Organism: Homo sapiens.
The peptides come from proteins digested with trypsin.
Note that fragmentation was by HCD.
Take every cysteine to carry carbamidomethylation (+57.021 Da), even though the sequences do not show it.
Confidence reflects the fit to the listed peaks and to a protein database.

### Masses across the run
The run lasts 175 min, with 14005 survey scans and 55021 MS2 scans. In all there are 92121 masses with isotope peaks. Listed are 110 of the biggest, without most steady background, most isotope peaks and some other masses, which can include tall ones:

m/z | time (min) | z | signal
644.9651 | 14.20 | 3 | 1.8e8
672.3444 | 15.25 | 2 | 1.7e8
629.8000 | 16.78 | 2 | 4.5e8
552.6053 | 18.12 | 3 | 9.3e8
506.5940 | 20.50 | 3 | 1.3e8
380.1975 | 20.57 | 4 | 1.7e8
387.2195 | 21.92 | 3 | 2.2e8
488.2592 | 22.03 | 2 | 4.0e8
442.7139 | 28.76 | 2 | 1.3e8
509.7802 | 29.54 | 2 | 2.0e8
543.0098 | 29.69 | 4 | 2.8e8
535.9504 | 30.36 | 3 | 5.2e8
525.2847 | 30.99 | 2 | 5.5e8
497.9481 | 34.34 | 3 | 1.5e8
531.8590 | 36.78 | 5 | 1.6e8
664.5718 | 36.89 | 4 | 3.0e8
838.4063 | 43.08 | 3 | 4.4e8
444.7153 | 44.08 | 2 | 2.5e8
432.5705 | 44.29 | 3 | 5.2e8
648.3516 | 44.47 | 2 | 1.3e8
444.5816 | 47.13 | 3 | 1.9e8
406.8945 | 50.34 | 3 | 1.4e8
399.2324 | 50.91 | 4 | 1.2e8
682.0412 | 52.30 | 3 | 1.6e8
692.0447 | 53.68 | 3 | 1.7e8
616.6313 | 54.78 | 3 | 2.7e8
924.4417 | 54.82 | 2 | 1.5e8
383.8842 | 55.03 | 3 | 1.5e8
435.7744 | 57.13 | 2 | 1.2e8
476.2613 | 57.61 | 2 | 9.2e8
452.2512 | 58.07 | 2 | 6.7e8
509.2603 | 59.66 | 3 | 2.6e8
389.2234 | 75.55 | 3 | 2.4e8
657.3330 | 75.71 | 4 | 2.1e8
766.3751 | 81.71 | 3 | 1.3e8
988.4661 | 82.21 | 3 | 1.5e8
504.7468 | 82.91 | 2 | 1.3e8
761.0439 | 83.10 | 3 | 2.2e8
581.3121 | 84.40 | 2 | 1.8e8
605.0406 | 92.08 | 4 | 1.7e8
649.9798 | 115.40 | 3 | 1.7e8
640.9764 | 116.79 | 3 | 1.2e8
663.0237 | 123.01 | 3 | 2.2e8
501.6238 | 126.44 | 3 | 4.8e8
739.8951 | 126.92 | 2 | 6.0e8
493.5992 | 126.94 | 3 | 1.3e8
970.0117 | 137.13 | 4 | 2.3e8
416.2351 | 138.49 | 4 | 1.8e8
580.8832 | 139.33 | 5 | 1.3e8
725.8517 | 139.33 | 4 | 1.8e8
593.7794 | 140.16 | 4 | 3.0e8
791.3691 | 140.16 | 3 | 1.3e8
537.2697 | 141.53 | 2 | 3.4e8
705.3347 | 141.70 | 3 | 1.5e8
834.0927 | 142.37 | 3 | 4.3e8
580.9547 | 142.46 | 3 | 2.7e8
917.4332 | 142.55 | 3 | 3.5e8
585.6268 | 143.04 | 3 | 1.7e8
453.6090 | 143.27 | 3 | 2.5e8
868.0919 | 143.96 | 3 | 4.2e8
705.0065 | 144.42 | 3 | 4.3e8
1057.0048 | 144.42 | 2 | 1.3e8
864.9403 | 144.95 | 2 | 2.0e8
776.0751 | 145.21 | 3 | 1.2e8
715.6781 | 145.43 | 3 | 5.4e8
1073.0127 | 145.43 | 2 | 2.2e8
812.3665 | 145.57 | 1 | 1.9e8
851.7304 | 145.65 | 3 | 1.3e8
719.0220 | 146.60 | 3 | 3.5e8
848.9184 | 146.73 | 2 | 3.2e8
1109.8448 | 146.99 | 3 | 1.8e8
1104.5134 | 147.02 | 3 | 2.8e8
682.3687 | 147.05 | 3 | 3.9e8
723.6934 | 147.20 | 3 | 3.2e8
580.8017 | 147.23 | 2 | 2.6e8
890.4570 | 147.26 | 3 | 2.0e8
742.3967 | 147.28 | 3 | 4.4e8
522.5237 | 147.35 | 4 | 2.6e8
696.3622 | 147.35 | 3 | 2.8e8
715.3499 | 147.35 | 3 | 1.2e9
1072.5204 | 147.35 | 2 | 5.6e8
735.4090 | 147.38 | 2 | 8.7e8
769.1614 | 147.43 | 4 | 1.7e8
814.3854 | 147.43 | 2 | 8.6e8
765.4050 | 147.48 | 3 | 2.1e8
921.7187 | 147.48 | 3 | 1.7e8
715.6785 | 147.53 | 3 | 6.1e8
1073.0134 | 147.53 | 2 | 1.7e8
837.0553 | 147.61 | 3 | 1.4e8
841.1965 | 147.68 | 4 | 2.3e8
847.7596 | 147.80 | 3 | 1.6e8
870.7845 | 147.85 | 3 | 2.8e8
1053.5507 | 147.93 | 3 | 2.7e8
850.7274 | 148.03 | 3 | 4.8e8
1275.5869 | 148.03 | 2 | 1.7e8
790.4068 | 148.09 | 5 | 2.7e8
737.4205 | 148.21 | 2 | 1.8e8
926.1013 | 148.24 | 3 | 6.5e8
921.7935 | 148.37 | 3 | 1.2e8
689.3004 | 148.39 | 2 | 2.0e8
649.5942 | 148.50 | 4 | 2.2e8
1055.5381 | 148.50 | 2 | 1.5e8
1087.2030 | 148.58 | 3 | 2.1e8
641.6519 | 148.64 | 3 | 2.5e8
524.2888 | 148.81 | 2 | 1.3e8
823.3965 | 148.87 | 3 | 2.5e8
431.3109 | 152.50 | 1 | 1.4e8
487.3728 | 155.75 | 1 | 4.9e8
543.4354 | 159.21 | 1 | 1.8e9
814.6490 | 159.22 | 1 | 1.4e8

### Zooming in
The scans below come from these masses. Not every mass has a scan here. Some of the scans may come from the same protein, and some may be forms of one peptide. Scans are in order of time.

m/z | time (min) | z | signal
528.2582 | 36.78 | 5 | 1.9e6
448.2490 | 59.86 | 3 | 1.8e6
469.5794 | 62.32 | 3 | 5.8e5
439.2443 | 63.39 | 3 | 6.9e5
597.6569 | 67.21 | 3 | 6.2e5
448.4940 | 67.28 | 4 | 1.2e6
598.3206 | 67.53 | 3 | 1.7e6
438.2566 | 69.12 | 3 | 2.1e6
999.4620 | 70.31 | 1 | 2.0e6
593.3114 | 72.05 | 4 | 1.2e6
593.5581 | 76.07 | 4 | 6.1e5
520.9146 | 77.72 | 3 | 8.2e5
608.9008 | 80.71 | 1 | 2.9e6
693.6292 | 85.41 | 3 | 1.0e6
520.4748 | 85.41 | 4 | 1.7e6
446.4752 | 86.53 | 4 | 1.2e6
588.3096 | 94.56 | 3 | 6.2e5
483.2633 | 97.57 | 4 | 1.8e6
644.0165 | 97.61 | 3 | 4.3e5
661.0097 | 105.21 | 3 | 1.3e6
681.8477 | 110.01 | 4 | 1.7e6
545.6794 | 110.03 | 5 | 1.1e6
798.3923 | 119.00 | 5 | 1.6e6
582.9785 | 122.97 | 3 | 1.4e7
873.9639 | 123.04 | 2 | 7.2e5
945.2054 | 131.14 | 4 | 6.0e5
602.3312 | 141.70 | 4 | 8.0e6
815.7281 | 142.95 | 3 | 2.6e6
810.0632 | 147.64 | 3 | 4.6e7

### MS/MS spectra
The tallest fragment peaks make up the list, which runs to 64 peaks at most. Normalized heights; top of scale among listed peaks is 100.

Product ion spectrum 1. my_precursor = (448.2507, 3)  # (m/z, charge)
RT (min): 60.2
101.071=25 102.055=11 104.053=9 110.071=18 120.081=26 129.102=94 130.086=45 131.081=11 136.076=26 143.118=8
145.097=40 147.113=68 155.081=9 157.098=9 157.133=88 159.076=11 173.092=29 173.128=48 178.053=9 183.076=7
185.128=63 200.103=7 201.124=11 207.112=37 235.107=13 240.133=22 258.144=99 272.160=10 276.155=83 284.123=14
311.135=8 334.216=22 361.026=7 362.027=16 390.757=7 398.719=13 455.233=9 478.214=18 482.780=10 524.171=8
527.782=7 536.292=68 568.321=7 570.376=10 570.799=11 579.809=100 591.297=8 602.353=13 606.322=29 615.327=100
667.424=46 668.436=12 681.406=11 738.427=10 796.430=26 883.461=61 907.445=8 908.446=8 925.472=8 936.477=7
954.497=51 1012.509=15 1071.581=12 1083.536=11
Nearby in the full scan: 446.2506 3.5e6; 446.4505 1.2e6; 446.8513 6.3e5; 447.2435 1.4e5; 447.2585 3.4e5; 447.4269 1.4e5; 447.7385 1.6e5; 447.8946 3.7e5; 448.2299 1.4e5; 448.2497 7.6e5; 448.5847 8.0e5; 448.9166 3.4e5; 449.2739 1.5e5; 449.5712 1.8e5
Ions assigned: {"y1": 147.11, "y2": 276.16, "y4": 478.21, "y5": 591.30, "y9": 1071.58, "y9++": 536.29, "y10++": 579.81, "y11++": 615.33, "b2": 185.13, "b3": 272.16, "y1-H2O": 129.10, "y1-NH3": 130.09, "y2-H2O": 258.14, "y9-NH3++": 527.78, "y10-H2O++": 570.80, "y11-H2O++": 606.32, "a2": 157.13, "AS-CO internal": 131.08, "AS internal": 159.08, "LS-CO internal": 173.13, "LS internal": 201.12, "SPNR internal": 455.23, "PNRILS internal": 681.41, "immonium E": 102.06}
Top candidate: IASPNRILSDEK
Reliability: 99%

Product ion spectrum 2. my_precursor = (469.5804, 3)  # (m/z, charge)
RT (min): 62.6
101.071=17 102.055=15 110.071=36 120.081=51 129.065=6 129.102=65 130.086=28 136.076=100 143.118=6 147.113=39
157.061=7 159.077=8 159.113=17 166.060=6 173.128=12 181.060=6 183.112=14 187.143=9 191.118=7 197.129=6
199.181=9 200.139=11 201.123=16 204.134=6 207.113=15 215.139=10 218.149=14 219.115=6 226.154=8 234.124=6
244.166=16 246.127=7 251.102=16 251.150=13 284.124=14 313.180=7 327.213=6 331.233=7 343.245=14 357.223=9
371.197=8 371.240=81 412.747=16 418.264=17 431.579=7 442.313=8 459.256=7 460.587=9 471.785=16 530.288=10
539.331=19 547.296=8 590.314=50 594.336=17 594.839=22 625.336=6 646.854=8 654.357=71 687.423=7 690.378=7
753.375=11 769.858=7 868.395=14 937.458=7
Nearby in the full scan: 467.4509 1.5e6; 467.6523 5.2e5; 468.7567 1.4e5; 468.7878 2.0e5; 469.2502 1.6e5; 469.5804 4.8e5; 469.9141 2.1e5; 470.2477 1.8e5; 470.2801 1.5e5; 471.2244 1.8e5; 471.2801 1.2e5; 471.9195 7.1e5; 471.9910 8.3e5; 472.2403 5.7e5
Ions assigned: {"y1": 147.11, "y2": 218.15, "y3": 331.23, "y4": 418.26, "y6": 590.31, "y7": 753.38, "y8": 868.40, "b3": 371.24, "b5": 539.33, "b6": 654.36, "y1-H2O": 129.10, "y1-NH3": 130.09, "y2-H2O": 200.14, "y2-NH3": 201.12, "a3": 343.25, "TL-CO internal": 187.14, "TL-H2O internal": 197.13, "TL internal": 215.14, "PAD internal": 284.12, "immonium Y": 136.08}
Top candidate: RTLPADYGDSLAK
Reliability: 99%

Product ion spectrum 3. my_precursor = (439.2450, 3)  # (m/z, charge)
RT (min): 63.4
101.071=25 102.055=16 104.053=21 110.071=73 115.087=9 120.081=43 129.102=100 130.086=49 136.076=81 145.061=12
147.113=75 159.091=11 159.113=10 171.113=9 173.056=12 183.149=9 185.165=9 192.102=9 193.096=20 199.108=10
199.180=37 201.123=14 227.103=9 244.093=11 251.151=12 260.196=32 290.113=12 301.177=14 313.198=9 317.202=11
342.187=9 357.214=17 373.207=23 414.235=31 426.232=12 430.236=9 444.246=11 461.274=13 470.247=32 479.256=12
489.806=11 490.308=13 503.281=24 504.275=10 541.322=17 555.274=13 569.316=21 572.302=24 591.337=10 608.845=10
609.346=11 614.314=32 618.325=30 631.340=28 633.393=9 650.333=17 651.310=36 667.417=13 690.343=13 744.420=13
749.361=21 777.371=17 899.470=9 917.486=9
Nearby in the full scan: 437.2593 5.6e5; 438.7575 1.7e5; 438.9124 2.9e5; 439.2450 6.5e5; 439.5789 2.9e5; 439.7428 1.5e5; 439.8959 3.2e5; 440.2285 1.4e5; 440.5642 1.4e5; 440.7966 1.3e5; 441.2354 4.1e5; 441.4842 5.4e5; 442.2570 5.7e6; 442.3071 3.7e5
Ions assigned: {"y1": 147.11, "y2": 260.20, "y4": 503.28, "y5": 631.34, "y6": 744.42, "b3": 357.21, "b4": 444.25, "b5": 572.30, "y1-H2O": 129.10, "y1-NH3": 130.09, "y5-NH3": 614.31, "b2-NH3": 227.10, "b4-H2O": 426.23, "b5-NH3": 555.27, "immonium Q": 101.07, "immonium E": 102.06}
Top candidate: KDLSQLQENLK
Reliability: 99%

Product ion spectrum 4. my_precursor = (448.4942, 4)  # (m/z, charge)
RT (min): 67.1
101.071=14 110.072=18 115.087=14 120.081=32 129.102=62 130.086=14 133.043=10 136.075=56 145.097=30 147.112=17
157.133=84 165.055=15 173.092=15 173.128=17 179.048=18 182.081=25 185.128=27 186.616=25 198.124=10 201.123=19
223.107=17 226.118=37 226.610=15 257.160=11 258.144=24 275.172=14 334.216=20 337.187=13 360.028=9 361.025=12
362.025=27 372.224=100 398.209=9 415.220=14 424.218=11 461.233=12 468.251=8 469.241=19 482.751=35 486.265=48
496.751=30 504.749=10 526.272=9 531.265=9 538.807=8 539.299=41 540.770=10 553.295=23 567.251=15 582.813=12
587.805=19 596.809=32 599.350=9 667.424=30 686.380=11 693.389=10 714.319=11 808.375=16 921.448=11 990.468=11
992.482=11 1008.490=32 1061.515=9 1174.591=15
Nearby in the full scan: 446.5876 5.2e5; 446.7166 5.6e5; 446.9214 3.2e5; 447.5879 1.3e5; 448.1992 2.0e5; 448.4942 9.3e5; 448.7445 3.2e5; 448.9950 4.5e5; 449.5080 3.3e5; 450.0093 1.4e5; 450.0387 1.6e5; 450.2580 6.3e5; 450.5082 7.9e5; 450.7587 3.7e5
Ions assigned: {"y1": 147.11, "y2": 275.17, "y3": 372.22, "y3++": 186.62, "y4": 486.27, "y5": 599.35, "y6": 686.38, "b2": 185.13, "b7++": 415.22, "b8++": 496.75, "b9++": 553.30, "b10++": 596.81, "b10+++": 398.21, "y1-H2O": 129.10, "y1-NH3": 130.09, "y2-H2O": 257.16, "y2-NH3": 258.14, "y4-NH3": 469.24, "b10-H2O": 1174.59, "b10-H2O++": 587.81, "a2": 157.13, "LS-CO internal": 173.13, "PQ-CO internal": 198.12, "LS internal": 201.12, "PQ internal": 226.12, "immonium Q": 101.07, "immonium C(cam)": 133.04, "immonium Y": 136.08}
Top candidate: AIKERACYLSINPQK
Reliability: 99%

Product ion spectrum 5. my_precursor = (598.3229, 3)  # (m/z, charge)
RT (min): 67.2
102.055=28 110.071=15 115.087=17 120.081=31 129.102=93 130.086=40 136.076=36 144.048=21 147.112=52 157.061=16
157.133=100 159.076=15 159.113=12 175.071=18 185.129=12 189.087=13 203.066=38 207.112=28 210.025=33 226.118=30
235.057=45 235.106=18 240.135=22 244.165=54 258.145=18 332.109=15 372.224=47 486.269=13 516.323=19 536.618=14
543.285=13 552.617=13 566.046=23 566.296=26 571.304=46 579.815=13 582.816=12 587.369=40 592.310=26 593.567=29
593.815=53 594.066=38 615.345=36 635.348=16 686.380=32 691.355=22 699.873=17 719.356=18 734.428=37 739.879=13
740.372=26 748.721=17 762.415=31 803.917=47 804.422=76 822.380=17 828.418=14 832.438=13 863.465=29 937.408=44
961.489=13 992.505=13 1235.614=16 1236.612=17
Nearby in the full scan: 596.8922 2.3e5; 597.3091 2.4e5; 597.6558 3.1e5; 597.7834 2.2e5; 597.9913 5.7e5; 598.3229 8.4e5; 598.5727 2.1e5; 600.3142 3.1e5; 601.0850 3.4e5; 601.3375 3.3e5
Ions assigned: {"y1": 147.11, "y3": 372.22, "y4": 486.27, "y6": 686.38, "y12++": 739.88, "y13++": 803.92, "b2": 185.13, "b8": 992.51, "y1-H2O": 129.10, "y1-NH3": 130.09, "y2-NH3": 258.15, "a2": 157.13, "immonium E": 102.06, "immonium Y": 136.08, "y13++ M+1": 804.42}
Top candidate: AIKERACYLSINPQK isolated at M+2
Reliability: 99%

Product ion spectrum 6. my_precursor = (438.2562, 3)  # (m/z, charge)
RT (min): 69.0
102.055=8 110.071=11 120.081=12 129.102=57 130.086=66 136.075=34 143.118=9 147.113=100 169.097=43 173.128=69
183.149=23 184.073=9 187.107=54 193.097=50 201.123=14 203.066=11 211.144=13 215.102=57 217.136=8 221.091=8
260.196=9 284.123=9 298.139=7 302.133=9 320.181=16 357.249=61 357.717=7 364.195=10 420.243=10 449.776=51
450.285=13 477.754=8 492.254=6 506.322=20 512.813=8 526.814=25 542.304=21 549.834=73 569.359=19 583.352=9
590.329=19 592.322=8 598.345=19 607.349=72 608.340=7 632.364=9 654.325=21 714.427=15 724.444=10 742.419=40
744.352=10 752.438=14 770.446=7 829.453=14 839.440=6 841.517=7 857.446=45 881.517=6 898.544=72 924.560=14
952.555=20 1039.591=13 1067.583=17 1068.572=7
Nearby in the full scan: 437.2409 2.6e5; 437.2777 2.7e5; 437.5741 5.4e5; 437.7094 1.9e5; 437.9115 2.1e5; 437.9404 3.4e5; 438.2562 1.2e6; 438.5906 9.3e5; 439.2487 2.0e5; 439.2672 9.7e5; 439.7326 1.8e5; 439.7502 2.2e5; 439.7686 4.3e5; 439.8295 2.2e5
Ions assigned: {"y1": 147.11, "y2": 260.20, "y3": 357.25, "y8": 841.52, "y9": 898.54, "y9++": 449.78, "y10++": 506.32, "y11++": 549.83, "y12++": 607.35, "b2": 215.10, "b3": 302.13, "y1-H2O": 129.10, "y1-NH3": 130.09, "y9-NH3": 881.52, "y12-H2O++": 598.35, "b3-H2O": 284.12, "a2": 187.11, "SI-CO internal": 173.13, "IP-CO internal": 183.15, "SI internal": 201.12, "DS internal": 203.07, "IP internal": 211.14}
Top candidate: VDSIGSGRAIPIK
Reliability: 99%

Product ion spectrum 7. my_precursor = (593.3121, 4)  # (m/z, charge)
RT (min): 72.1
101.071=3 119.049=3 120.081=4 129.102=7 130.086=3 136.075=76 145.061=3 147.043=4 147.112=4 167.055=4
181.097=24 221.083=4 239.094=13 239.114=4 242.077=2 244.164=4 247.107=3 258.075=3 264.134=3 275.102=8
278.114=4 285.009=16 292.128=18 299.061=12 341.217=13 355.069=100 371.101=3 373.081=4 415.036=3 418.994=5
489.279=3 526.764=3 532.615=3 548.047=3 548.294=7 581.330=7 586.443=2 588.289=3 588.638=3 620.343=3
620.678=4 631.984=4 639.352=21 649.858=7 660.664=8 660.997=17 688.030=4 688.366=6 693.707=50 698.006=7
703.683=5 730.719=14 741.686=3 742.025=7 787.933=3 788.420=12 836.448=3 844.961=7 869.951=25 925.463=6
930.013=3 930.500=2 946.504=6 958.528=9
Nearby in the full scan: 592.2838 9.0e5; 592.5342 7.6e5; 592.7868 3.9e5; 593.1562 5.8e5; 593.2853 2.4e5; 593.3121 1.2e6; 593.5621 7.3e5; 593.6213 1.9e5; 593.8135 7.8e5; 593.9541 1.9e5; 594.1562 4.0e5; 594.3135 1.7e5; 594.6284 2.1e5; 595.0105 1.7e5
Ions assigned: {"y1": 147.11, "y2": 244.16, "y3": 341.22, "y9++": 489.28, "y15++": 787.93, "y16++": 844.96, "y18++": 930.01, "y18+++": 620.34, "y19++": 958.53, "y19+++": 639.35, "y20+++": 693.71, "b2": 292.13, "y1-H2O": 129.10, "y1-NH3": 130.09, "y16-NH3++": 836.45, "b2-NH3": 275.10, "a2": 264.13, "YGG internal": 278.11, "immonium Q": 101.07, "immonium Y": 136.08, "y18+++ M+1": 620.68}
Top candidate: YQYGGLNSGRPVTPPRTANPPK
Reliability: 90%

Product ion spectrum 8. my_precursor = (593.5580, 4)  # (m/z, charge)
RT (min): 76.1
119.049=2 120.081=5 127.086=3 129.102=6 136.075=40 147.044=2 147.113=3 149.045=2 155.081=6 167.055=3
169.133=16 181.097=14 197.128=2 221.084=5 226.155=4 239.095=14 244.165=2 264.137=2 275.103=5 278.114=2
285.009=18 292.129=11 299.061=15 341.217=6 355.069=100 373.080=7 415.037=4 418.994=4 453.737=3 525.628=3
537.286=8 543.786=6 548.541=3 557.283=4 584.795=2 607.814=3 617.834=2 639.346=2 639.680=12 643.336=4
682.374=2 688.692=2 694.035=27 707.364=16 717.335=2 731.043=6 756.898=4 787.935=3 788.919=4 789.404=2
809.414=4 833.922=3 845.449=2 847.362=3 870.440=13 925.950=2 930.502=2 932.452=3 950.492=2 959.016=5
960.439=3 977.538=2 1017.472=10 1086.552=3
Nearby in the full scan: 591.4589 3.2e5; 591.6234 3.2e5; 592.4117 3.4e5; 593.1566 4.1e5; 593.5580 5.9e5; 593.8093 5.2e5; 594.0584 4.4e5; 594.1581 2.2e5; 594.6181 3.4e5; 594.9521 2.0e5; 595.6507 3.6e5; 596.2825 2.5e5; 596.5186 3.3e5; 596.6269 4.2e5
Against scan 7, the neutral mass is about 0.98 Da heavier. Shared peaks include that scan's b2, y1, y2, y3 and y15++. Moved by the same mass, divided by the ion's charge: scan 7's y16++ to 845.45, y18++ to 930.50, y19++ to 959.02, y19+++ to 639.68, y20+++ to 694.04.
Ions assigned: {"y1": 147.11, "y2": 244.17, "y3": 341.22, "y9": 977.54, "y15++": 787.94, "y15+++": 525.63, "y16++": 845.45, "y18++": 930.50, "y19++": 959.02, "y19+++": 639.68, "y20+++": 694.04, "b2": 292.13, "y1-H2O": 129.10, "y2-H2O": 226.16, "y19-NH3++": 950.49, "b2-NH3": 275.10, "a2": 264.14, "YGG internal": 278.11, "immonium Y": 136.08}
Top candidate: YQYGGLN(+0.98)SGRPVTPPRTANPPK
Reliability: 85%

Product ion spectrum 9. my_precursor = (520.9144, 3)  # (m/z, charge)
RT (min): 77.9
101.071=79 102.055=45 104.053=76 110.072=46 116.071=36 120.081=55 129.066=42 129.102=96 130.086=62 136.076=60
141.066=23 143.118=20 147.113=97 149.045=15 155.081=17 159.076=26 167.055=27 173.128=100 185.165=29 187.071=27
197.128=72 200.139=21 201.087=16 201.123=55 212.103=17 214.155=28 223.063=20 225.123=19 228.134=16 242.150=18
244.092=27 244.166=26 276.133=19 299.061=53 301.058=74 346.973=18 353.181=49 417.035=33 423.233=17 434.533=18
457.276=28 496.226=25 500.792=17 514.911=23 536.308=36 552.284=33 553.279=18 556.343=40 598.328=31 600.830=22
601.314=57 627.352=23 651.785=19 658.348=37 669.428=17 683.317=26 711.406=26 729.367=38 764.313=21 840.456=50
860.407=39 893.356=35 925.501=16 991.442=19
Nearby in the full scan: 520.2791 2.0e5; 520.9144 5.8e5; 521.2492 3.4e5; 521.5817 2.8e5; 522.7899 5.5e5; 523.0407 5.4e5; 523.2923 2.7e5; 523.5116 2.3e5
Ions assigned: {"y1": 147.11, "y5": 601.31, "y6": 729.37, "y7": 860.41, "y8": 991.44, "y8++": 496.23, "b2": 242.15, "y1-H2O": 129.10, "y1-NH3": 130.09, "y11-NH3++": 651.79, "b2-NH3": 225.12, "b3-NH3": 353.18, "b4-H2O": 423.23, "b5-H2O": 552.28, "b6-H2O": 683.32, "a1": 101.07, "a2": 214.16, "precursor-H2O+++": 514.91, "immonium E": 102.06, "immonium M": 104.05, "immonium H": 110.07}
Top candidate: QLQAEMMQSHMVK
Reliability: 99%

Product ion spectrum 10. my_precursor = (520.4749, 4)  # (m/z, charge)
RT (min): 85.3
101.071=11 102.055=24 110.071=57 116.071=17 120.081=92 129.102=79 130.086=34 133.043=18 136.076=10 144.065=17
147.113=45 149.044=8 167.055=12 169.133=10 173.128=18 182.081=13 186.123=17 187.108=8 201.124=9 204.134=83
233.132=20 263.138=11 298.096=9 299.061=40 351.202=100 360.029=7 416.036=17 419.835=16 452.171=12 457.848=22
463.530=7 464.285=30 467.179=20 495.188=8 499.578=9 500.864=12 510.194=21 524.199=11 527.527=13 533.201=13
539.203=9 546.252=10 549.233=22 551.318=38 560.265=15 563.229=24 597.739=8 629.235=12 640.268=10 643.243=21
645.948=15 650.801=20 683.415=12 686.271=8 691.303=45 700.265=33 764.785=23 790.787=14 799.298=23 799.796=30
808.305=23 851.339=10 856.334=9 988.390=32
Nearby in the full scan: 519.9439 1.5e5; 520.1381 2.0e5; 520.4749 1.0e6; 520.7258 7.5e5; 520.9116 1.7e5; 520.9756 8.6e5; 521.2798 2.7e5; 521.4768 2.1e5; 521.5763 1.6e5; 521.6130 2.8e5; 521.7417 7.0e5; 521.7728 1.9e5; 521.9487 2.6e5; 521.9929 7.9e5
Ions assigned: {"y1": 147.11, "y2": 204.13, "y3": 351.20, "y4": 464.29, "y5": 551.32, "y9++": 546.25, "y11+++": 463.53, "y15+++": 645.95, "b1": 144.07, "b5": 691.30, "b6": 851.34, "b7": 988.39, "b8++": 563.23, "b9++": 643.24, "b10++": 700.27, "b10+++": 467.18, "b11++": 764.79, "b11+++": 510.19, "b12++": 808.31, "b12+++": 539.20, "y1-H2O": 129.10, "y1-NH3": 130.09, "y2-H2O": 186.12, "y2-NH3": 187.11, "b12-H2O++": 799.30, "b12-NH3++": 799.80, "b13-NH3++": 856.33, "a1": 116.07, "SL-CO internal": 173.13, "SL internal": 201.12, "CH internal": 298.10, "immonium E": 102.06, "immonium H": 110.07, "immonium F": 120.08, "immonium C(cam)": 133.04}
Top candidate: (+42.01)-TERFDCHHCNESLFGK
Reliability: 99%

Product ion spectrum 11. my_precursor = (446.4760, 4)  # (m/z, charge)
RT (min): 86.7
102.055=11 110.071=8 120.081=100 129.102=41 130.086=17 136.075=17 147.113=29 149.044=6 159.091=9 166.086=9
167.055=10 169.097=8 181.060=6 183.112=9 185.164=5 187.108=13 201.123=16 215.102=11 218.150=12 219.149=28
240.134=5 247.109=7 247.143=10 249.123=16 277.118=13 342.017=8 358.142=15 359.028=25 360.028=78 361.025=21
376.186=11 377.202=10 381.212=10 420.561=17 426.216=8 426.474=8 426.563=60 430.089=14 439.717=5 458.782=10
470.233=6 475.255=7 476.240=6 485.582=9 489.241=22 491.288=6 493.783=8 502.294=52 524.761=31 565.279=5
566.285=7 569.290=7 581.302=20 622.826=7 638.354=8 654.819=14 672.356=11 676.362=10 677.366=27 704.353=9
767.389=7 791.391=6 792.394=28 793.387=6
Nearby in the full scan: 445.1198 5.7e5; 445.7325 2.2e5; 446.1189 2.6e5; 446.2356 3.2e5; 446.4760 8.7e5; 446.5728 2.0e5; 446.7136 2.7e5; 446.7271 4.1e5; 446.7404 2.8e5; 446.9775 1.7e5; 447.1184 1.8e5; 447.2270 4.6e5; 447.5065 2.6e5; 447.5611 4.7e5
Ions assigned: {"y1": 147.11, "y2": 218.15, "y3": 381.21, "y8++": 489.24, "y9++": 524.76, "y10++": 581.30, "y11++": 654.82, "y12++": 704.35, "b2": 247.14, "b3": 376.19, "b4": 475.26, "y1-H2O": 129.10, "y1-NH3": 130.09, "y2-NH3": 201.12, "y12-CH4SO++": 672.36, "a2": 219.15, "immonium E": 102.06, "immonium H": 110.07, "immonium F": 120.08, "immonium Y": 136.08}
Top candidate: VFEVM(+15.99)LATDRSHYAK
Reliability: 99%

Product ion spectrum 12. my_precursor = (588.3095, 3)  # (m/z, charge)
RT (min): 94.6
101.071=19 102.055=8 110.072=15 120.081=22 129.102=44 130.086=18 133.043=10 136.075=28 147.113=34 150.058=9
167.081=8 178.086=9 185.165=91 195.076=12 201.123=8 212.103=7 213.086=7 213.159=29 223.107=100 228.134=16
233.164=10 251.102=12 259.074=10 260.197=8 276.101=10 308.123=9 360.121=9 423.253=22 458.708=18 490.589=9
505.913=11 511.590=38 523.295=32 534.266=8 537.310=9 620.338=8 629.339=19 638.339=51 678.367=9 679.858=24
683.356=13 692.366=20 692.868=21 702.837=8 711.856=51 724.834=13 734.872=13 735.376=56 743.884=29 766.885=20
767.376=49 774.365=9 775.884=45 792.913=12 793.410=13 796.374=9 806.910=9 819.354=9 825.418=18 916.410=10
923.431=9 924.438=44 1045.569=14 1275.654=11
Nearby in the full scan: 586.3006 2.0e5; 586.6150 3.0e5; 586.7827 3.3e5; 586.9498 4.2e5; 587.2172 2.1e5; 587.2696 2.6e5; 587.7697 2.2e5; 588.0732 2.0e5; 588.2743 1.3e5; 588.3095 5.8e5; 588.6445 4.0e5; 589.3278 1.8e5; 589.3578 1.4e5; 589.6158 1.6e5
Ions assigned: {"y1": 147.11, "y2": 260.20, "y7++": 423.25, "y9": 1045.57, "y9++": 523.30, "y11": 1275.65, "y11++": 638.34, "y12++": 711.86, "y13++": 775.88, "y14++": 825.42, "b2": 213.16, "y1-H2O": 129.10, "y1-NH3": 130.09, "y11-H2O++": 629.34, "y12-CH4SO++": 679.86, "y13-CH4SO++": 743.88, "y13-H2O++": 766.89, "y13-NH3++": 767.38, "a2": 185.17, "immonium Q": 101.07, "immonium E": 102.06, "immonium C(cam)": 133.04}
Top candidate: IVQM(+15.99)TEAEVRGLCIK
Reliability: 99%

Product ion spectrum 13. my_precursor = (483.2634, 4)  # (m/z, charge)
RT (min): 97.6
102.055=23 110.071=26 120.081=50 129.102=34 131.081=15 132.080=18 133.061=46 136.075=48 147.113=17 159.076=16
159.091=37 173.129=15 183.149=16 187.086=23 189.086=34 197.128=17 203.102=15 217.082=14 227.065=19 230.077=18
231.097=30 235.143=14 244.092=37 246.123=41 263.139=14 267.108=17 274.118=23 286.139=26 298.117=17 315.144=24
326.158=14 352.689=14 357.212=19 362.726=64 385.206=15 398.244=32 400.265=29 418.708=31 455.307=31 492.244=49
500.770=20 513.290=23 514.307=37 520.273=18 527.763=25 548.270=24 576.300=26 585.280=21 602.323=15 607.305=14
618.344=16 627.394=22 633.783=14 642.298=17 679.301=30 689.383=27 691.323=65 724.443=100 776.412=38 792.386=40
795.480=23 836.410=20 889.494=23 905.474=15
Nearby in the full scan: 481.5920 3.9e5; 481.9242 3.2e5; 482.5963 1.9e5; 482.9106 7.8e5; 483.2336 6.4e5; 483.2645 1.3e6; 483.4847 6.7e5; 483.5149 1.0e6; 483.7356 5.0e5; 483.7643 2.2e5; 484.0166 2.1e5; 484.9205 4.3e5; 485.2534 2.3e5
Ions assigned: {"y1": 147.11, "y3": 400.27, "y4": 514.31, "y5": 627.39, "y6": 724.44, "y6++": 362.73, "y7": 795.48, "y7++": 398.24, "y9++": 513.29, "b2": 217.08, "b6": 679.30, "b7": 792.39, "b8": 905.47, "y1-H2O": 129.10, "a2": 189.09, "immonium E": 102.06, "immonium H": 110.07}
Top candidate: SEEHPVLLTEAPLNPRK
Reliability: 99%

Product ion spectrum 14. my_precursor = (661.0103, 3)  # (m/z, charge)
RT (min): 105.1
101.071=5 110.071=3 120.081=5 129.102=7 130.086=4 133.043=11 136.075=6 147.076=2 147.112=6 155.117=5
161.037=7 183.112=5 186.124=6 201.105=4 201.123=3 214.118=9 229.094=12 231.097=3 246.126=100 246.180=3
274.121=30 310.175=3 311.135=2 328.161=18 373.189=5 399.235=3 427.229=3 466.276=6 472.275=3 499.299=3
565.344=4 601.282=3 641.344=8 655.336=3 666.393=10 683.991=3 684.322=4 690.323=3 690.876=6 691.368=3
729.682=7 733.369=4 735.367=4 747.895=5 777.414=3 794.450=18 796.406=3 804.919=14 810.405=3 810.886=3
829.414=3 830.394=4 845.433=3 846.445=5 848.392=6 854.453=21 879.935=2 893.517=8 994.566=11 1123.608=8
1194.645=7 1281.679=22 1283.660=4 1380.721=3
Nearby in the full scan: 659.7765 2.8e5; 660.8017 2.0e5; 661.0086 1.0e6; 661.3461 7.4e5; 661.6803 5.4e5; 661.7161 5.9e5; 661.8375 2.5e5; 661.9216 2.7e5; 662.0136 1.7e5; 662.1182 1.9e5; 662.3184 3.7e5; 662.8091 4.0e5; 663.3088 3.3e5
Ions assigned: {"y1": 147.11, "y2": 310.18, "y3": 466.28, "y4": 565.34, "y5": 666.39, "y6": 794.45, "y7": 893.52, "y8": 994.57, "y9": 1123.61, "y10": 1194.65, "y11": 1281.68, "y11++": 641.34, "y12++": 690.88, "y13++": 747.90, "y14++": 804.92, "y15++": 854.45, "b2": 274.12, "b3": 373.19, "y1-H2O": 129.10, "y1-NH3": 130.09, "y2-NH3++": 147.08, "y14-NH3++": 796.41, "a1": 133.04, "a2": 246.13, "precursor-NH3+++": 655.34, "TV-H2O internal": 183.11, "VN-CO internal": 186.12, "TV internal": 201.12, "VN internal": 214.12, "NN internal": 229.09, "ET internal": 231.10, "VNN internal": 328.16, "VNNV internal": 427.23, "immonium Q": 101.07, "immonium Y": 136.08}
Top candidate: CIVNNVSAETVQTVRYK
Reliability: 99%

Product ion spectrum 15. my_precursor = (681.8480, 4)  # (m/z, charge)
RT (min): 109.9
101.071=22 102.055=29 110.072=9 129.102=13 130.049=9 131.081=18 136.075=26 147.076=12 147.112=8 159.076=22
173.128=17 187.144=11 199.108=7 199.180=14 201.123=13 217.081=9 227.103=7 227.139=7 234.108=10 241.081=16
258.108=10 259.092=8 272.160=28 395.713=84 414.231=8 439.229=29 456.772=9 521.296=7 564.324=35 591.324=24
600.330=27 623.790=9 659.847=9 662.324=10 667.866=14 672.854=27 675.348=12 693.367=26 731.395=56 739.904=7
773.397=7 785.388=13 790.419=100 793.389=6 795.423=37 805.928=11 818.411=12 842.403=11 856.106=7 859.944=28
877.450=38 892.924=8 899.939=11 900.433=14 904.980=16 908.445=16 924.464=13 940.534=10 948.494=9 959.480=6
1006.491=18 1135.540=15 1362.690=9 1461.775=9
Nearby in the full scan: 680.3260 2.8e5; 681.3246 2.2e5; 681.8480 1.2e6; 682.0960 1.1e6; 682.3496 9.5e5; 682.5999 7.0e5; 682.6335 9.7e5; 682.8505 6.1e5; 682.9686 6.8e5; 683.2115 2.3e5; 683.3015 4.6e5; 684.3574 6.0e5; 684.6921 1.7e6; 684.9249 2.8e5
Ions assigned: {"y1": 147.11, "y5": 564.32, "y6": 693.37, "y7": 790.42, "y7++": 395.71, "y8": 877.45, "y8++": 439.23, "y9": 1006.49, "y10": 1135.54, "y15++": 842.40, "y16++": 892.92, "y20+++": 785.39, "y21+++": 818.41, "y22+++": 856.11, "b2": 159.08, "b3": 272.16, "b7++": 414.23, "b8": 940.53, "b9++": 521.30, "b11++": 600.33, "b13": 1461.78, "b13++": 731.40, "b14++": 795.42, "b15++": 859.94, "b16++": 924.46, "y1-H2O": 129.10, "y7-NH3": 773.40, "y11-NH3++": 623.79, "b11-H2O++": 591.32, "b12-H2O++": 672.85, "a2": 131.08, "precursor++": 1362.69, "PE-CO internal": 199.11, "ES internal": 217.08, "PE internal": 227.10, "EE-H2O internal": 241.08, "QE internal": 258.11, "EE internal": 259.09, "immonium Q": 101.07, "immonium E": 102.06, "immonium H": 110.07, "immonium Y": 136.08}
Top candidate: SALVHRYLTGTYVQEESPEGGRFK
Reliability: 99%

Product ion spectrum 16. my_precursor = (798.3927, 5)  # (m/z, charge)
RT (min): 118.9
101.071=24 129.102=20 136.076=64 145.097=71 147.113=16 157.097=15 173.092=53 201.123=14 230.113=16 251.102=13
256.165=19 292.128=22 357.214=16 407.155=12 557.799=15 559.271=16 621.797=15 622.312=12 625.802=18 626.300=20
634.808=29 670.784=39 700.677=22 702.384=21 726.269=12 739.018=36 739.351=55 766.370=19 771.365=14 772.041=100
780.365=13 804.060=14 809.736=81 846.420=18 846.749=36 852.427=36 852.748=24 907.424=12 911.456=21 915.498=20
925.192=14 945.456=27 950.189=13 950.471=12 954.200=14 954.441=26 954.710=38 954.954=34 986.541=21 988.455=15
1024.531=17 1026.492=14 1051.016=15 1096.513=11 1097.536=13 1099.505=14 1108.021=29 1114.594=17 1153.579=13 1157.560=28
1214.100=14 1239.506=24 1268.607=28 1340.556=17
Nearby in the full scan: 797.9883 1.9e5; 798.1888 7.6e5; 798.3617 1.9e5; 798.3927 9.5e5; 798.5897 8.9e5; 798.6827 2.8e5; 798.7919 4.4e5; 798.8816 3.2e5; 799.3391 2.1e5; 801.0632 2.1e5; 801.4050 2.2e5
Ions assigned: {"y1": 147.11, "y6": 702.38, "y8": 915.50, "y9": 986.54, "y11": 1114.59, "y11++": 557.80, "y19+++": 700.68, "y20++": 1108.02, "y20+++": 739.02, "y21++": 1157.56, "y21+++": 772.04, "y22++": 1214.10, "y22+++": 809.74, "y23+++": 852.43, "b2": 173.09, "b9": 911.46, "b10": 1024.53, "b11": 1153.58, "b12": 1268.61, "b12++": 634.81, "b14++": 780.37, "y1-H2O": 129.10, "b12-H2O++": 625.80, "b12-NH3++": 626.30, "b14-H2O++": 771.37, "a2": 145.10, "TQ internal": 230.11, "YQ internal": 292.13, "DYQ internal": 407.16, "immonium Q": 101.07, "immonium Y": 136.08, "y20+++ M+1": 739.35}
Top candidate: TATQTGHTLLEDYQIVDNSQRENQEGAANVNVRGEK isolated at M+2
Reliability: 90%

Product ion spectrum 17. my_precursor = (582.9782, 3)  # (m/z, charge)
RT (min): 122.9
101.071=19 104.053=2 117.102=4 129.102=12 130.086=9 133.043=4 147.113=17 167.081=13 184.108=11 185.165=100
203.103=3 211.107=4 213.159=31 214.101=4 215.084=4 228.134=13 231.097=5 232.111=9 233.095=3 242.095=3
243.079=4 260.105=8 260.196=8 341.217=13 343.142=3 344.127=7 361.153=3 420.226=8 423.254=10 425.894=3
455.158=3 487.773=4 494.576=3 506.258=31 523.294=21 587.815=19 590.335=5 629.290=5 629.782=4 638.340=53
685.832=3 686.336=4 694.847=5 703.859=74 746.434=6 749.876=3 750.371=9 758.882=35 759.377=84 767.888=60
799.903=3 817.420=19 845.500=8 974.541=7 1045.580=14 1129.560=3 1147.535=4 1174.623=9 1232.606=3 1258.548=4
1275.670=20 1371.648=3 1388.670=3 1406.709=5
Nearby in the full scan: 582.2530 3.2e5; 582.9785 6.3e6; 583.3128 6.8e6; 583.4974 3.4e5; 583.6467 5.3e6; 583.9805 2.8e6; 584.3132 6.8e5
Relative to scan 12, this peptide measures about 15.99 Da lighter. Shared peaks include scan 12's b2, y1, y2, y7++, y9, y9++, y11 and y11++. Shifted by that mass, divided by the ion's charge: scan 12's y12++ to 703.86, y13++ to 767.89, y14++ to 817.42.
Ions assigned: {"y1": 147.11, "y2": 260.20, "y3": 420.23, "y5": 590.34, "y6": 746.43, "y7": 845.50, "y7++": 423.25, "y8": 974.54, "y8++": 487.77, "y9": 1045.58, "y9++": 523.29, "y10": 1174.62, "y10++": 587.82, "y11": 1275.67, "y11++": 638.34, "y12": 1406.71, "y12++": 703.86, "y13++": 767.89, "y14++": 817.42, "b2": 213.16, "b3": 341.22, "y1-H2O": 129.10, "y1-NH3": 130.09, "y12-H2O++": 694.85, "y13-H2O++": 758.88, "y13-NH3++": 759.38, "a2": 185.17, "TE-CO internal": 203.10, "MT-H2O internal": 215.08, "VQ internal": 228.13, "TE internal": 231.10, "QM-CO internal": 232.11, "MT internal": 233.10, "QM internal": 260.11, "QMT-H2O internal": 343.14, "QMT internal": 361.15, "immonium Q": 101.07, "immonium M": 104.05, "immonium C(cam)": 133.04}
Top candidate: IVQMTEAEVRGLCIK
Reliability: 99%

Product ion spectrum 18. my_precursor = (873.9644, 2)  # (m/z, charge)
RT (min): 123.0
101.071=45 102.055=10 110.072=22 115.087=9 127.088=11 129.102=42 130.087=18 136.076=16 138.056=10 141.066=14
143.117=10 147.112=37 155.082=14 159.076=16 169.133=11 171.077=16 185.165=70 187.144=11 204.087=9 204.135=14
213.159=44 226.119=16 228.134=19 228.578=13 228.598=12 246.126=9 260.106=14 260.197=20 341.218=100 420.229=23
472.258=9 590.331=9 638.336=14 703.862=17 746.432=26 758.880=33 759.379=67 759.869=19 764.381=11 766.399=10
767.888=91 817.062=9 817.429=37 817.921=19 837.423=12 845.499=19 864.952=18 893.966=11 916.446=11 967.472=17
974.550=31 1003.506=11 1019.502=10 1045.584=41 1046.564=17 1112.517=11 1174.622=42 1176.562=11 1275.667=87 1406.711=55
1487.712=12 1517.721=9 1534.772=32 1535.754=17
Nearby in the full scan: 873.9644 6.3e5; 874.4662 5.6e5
Same neutral mass as scan 17, at another charge and at about the same time. The peaks in common include that scan's y9, y10, y11, y11++, y12, y12++, y13++ and y14++.
Ions assigned: {"y1": 147.11, "y2": 260.20, "y3": 420.23, "y5": 590.33, "y6": 746.43, "y7": 845.50, "y8": 974.55, "y9": 1045.58, "y10": 1174.62, "y11": 1275.67, "y11++": 638.34, "y12": 1406.71, "y12++": 703.86, "y13": 1534.77, "y13++": 767.89, "y14++": 817.43, "b2": 213.16, "b3": 341.22, "b4": 472.26, "b13": 1487.71, "y1-H2O": 129.10, "y1-NH3": 130.09, "y13-NH3": 1517.72, "y13-H2O++": 758.88, "y13-NH3++": 759.38, "a2": 185.17, "precursor-H2O++": 864.95, "VQ internal": 228.13, "QM internal": 260.11, "immonium Q": 101.07, "immonium E": 102.06}
Top candidate: IVQMTEAEVRGLCIK
Reliability: 99%

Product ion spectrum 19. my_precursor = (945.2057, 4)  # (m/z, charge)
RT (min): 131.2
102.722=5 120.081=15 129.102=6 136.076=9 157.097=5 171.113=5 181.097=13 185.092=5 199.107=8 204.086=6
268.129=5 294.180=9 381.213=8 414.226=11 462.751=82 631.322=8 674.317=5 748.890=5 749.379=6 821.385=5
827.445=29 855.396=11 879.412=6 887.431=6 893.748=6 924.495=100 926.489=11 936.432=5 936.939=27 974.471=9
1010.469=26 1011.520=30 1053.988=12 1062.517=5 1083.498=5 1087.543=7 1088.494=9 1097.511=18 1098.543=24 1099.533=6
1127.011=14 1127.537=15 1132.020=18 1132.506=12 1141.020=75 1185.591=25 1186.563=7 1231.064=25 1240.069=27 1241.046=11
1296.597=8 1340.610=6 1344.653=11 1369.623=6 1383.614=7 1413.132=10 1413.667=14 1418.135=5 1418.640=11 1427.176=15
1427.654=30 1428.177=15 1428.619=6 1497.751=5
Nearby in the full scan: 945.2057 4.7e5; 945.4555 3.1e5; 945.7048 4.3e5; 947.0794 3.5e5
Ions assigned: {"y5": 631.32, "y7": 827.45, "y7++": 414.23, "y8": 924.50, "y8++": 462.75, "y9": 1011.52, "y11": 1185.59, "y14++": 748.89, "b17++": 855.40, "b18++": 936.94, "b19++": 1010.47, "b20++": 1053.99, "b21++": 1097.51, "b22++": 1141.02, "b24++": 1240.07, "b25++": 1296.60, "b26+++": 893.75, "b28++": 1427.18, "y1-H2O": 129.10, "b21-H2O++": 1088.49, "b22-H2O++": 1132.02, "b22-NH3++": 1132.51, "b24-H2O++": 1231.06, "b28-H2O++": 1418.14, "b28-NH3++": 1418.64, "SP-CO internal": 157.10, "AV internal": 171.11, "PT-H2O internal": 181.10, "SP internal": 185.09, "PT internal": 199.11, "PPV internal": 294.18, "SPPV internal": 381.21, "immonium F": 120.08, "immonium Y": 136.08}
Top candidate: IVSAVRRSSMSSCGSSGYFSSSPTLSSSPPVLCNPK isolated at M+1
Reliability: 90%

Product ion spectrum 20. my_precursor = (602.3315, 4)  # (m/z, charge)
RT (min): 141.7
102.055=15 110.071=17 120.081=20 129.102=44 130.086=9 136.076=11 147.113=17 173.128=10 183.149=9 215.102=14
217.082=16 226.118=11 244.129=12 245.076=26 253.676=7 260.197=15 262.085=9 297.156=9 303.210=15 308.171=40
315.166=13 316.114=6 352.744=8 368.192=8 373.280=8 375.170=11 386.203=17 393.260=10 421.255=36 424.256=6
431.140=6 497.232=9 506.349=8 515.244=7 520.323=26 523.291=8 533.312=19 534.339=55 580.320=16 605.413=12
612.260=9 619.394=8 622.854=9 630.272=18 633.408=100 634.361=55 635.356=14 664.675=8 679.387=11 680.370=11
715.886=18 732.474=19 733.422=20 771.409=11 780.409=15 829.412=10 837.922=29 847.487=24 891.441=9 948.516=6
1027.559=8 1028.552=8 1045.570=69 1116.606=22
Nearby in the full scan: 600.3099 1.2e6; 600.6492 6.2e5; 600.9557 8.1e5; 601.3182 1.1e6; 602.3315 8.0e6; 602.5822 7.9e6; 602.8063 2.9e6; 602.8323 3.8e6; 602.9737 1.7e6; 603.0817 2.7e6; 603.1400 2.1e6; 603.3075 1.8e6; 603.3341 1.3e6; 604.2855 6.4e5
Ions assigned: {"y1": 147.11, "y2": 260.20, "y3": 373.28, "y4": 533.31, "y5": 634.36, "y6": 733.42, "y8": 948.52, "y9": 1045.57, "y9++": 523.29, "y10": 1116.61, "y11++": 622.85, "y12++": 680.37, "y13++": 715.89, "y15++": 837.92, "b3": 308.17, "b4": 421.26, "b5": 534.34, "b6": 633.41, "b7": 732.47, "b8++": 424.26, "y1-H2O": 129.10, "y1-NH3": 130.09, "y9-H2O": 1027.56, "y9-NH3": 1028.55, "y15-NH3++": 829.41, "a4": 393.26, "a6": 605.41, "VD internal": 215.10, "DE-CO internal": 217.08, "DK internal": 244.13, "DE internal": 245.08, "TC internal": 262.09, "ADK internal": 315.17, "DEA internal": 316.11, "TCI internal": 375.17, "ADKA internal": 386.20, "DEAD internal": 431.14, "immonium E": 102.06, "immonium H": 110.07}
Top candidate: LGHILVVDEADKAPTNVTCILK
Reliability: 99%

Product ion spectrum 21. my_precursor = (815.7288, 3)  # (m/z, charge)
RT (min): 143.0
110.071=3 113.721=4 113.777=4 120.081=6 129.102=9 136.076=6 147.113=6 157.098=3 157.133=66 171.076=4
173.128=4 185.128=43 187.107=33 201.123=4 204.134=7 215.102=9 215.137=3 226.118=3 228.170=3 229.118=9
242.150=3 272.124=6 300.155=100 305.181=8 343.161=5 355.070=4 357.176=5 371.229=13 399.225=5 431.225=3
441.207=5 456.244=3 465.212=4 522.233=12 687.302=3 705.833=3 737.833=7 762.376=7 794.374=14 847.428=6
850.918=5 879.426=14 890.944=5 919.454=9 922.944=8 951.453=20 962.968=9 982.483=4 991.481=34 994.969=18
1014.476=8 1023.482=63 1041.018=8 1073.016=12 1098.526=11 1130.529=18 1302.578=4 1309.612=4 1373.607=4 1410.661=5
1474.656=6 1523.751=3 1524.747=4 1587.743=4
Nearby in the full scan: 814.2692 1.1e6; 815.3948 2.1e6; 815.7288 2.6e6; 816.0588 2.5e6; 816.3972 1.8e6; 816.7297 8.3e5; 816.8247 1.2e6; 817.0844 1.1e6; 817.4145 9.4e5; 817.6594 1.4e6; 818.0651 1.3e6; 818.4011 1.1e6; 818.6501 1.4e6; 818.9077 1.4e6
Ions assigned: {"y1": 147.11, "y2": 204.13, "y3": 305.18, "y4": 465.21, "y5": 522.23, "y11": 1302.58, "y12": 1373.61, "y12++": 687.30, "y13": 1474.66, "y13++": 737.83, "y14": 1587.74, "y14++": 794.37, "y15++": 850.92, "y16++": 879.43, "y17++": 922.94, "y18++": 951.45, "y19++": 994.97, "y20++": 1023.48, "y21++": 1073.02, "y22++": 1130.53, "b2": 185.13, "b3": 300.16, "b4": 399.23, "b5": 456.24, "y1-H2O": 129.10, "y2-NH3": 187.11, "y12-CH4SO": 1309.61, "y13-CH4SO": 1410.66, "y13-CH4SO++": 705.83, "y14-CH4SO": 1523.75, "y14-CH4SO++": 762.38, "y16-CH4SO++": 847.43, "y17-CH4SO++": 890.94, "y18-CH4SO++": 919.45, "y19-CH4SO++": 962.97, "y20-CH4SO++": 991.48, "y20-H2O++": 1014.48, "y21-CH4SO++": 1041.02, "y22-CH4SO++": 1098.53, "a2": 157.13, "a4": 371.23, "VG internal": 157.10, "LD-CO internal": 201.12, "DV internal": 215.10, "LT internal": 215.14, "LD internal": 229.12, "DVG internal": 272.12, "immonium F": 120.08, "y14-CH4SO M+1": 1524.75}
Top candidate: ALDVGSGSGILTACFARM(+15.99)VGCTGK isolated at M+1
Reliability: 99%

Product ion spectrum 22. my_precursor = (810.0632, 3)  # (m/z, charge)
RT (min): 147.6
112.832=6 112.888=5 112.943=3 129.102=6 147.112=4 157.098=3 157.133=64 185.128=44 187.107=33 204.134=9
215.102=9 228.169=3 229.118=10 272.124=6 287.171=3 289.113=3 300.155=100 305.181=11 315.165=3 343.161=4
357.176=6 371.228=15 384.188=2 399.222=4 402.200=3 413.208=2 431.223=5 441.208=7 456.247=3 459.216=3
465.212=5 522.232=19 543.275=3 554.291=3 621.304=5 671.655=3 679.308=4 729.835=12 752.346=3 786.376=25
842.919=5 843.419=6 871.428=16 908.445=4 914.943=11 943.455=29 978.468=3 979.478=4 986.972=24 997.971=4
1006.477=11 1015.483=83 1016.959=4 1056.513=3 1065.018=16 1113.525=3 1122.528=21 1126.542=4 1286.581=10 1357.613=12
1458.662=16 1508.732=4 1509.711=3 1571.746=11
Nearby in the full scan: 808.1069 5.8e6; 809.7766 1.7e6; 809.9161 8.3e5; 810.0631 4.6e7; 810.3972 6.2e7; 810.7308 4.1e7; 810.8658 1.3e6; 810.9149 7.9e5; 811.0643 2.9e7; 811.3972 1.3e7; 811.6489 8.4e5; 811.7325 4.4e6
Ions assigned: {"y1": 147.11, "y2": 204.13, "y3": 305.18, "y4": 465.21, "y5": 522.23, "y6": 621.30, "y7": 752.35, "y8": 908.45, "y9": 979.48, "y10": 1126.54, "y11": 1286.58, "y12": 1357.61, "y12++": 679.31, "y13": 1458.66, "y13++": 729.84, "y14": 1571.75, "y14++": 786.38, "y15++": 842.92, "y16++": 871.43, "y17++": 914.94, "y18++": 943.46, "y19++": 986.97, "y20++": 1015.48, "y21++": 1065.02, "y22++": 1122.53, "b2": 185.13, "b3": 300.16, "b4": 399.22, "b5": 456.25, "b6": 543.28, "y1-H2O": 129.10, "y2-NH3": 187.11, "y3-H2O": 287.17, "y20-H2O++": 1006.48, "y22-H2O++": 1113.53, "a2": 157.13, "a4": 371.23, "VG internal": 157.10, "DV internal": 215.10, "LD internal": 229.12, "DVG internal": 272.12, "GSGS internal": 289.11, "GSGI internal": 315.17, "y15++ M+1": 843.42}
Top candidate: ALDVGSGSGILTACFARMVGCTGK
Reliability: 99%

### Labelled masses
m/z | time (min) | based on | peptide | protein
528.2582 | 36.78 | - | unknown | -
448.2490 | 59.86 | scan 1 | IASPNRILSDEK | VWA8
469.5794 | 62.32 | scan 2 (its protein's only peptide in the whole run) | RTLPADYGDSLAK | UBP1 (rests on one peptide)
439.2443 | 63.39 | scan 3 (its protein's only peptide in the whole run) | KDLSQLQENLK | CCAR1 (rests on one peptide)
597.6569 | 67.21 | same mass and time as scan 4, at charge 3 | AIKERACYLSINPQK | ACTR1A
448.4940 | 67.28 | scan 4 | AIKERACYLSINPQK | ACTR1A
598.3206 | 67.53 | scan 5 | AIKERACYLSINPQK isolated at M+2 | ACTR1A
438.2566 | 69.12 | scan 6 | VDSIGSGRAIPIK | AGAP3
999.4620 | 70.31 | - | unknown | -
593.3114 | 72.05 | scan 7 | YQYGGLNSGRPVTPPRTANPPK | PPP1CB
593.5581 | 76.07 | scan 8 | YQYGGLN(+0.98)SGRPVTPPRTANPPK | PPP1CB
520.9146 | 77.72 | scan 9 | QLQAEMMQSHMVK | VWA8
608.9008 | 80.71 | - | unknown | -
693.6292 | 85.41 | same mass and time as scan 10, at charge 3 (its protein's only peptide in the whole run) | (+42.01)-TERFDCHHCNESLFGK | FHL2 (rests on one peptide)
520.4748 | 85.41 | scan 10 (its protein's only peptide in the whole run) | (+42.01)-TERFDCHHCNESLFGK | FHL2 (rests on one peptide)
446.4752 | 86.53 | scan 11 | VFEVM(+15.99)LATDRSHYAK | PCMT1
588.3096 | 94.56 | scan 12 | IVQM(+15.99)TEAEVRGLCIK | PPP1CB
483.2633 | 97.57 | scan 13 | SEEHPVLLTEAPLNPRK | ACTR1A
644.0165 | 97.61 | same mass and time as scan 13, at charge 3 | SEEHPVLLTEAPLNPRK | ACTR1A
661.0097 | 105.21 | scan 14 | CIVNNVSAETVQTVRYK | SPART
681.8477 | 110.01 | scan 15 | SALVHRYLTGTYVQEESPEGGRFK | AGAP3 (or a close relative)
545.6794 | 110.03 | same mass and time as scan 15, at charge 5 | SALVHRYLTGTYVQEESPEGGRFK | AGAP3 (or a close relative)
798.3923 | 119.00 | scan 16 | TATQTGHTLLEDYQIVDNSQRENQEGAANVNVRGEK isolated at M+2 | SPART
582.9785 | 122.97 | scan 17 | IVQMTEAEVRGLCIK | PPP1CB
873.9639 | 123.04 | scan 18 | IVQMTEAEVRGLCIK | PPP1CB
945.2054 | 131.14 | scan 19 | IVSAVRRSSMSSCGSSGYFSSSPTLSSSPPVLCNPK isolated at M+1 | DEPTOR
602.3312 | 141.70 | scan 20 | LGHILVVDEADKAPTNVTCILK | VWA8
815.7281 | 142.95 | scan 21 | ALDVGSGSGILTACFARM(+15.99)VGCTGK isolated at M+1 | PCMT1
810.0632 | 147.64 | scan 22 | ALDVGSGSGILTACFARMVGCTGK | PCMT1

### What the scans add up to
- Scans 1, 9 and 20: 3 peptides of von Willebrand factor A domain-containing protein 8 (VWA8, A3KMH1). These scans cover residues 429-441, 840-861 and 1353-1364 of its 1905 residues.
- Scans 4, 5 and 13: 2 peptides of Alpha-centractin (ACTR1A, P61163). These scans cover residues 103-119 and 216-230 of its 376 residues.
- Scans 6 and 15: 2 peptides of Arf-GAP with GTPase, ANK repeat and PH domain-containing protein 3 (AGAP3, Q96P47). These scans cover residues 105-128 and 358-370 of its 875 residues. 1 of the peptides could also come from a close relative.
- Scans 7, 8, 12, 17 and 18: 2 peptides of Serine/threonine-protein phosphatase PP1-beta catalytic subunit (PPP1CB, P62140). These scans cover residues 26-40 and 304-325 of its 327 residues.
- Scans 11, 21 and 22: 2 peptides of Protein-L-isoaspartate(D-aspartate) O-methyltransferase (PCMT1, P22061). These scans cover residues 28-42 and 82-105 of its 227 residues.
- Scans 14 and 16: 2 peptides of Spartin (SPART, Q8N0X7). These scans cover residues 562-578 and 616-651 of its 666 residues.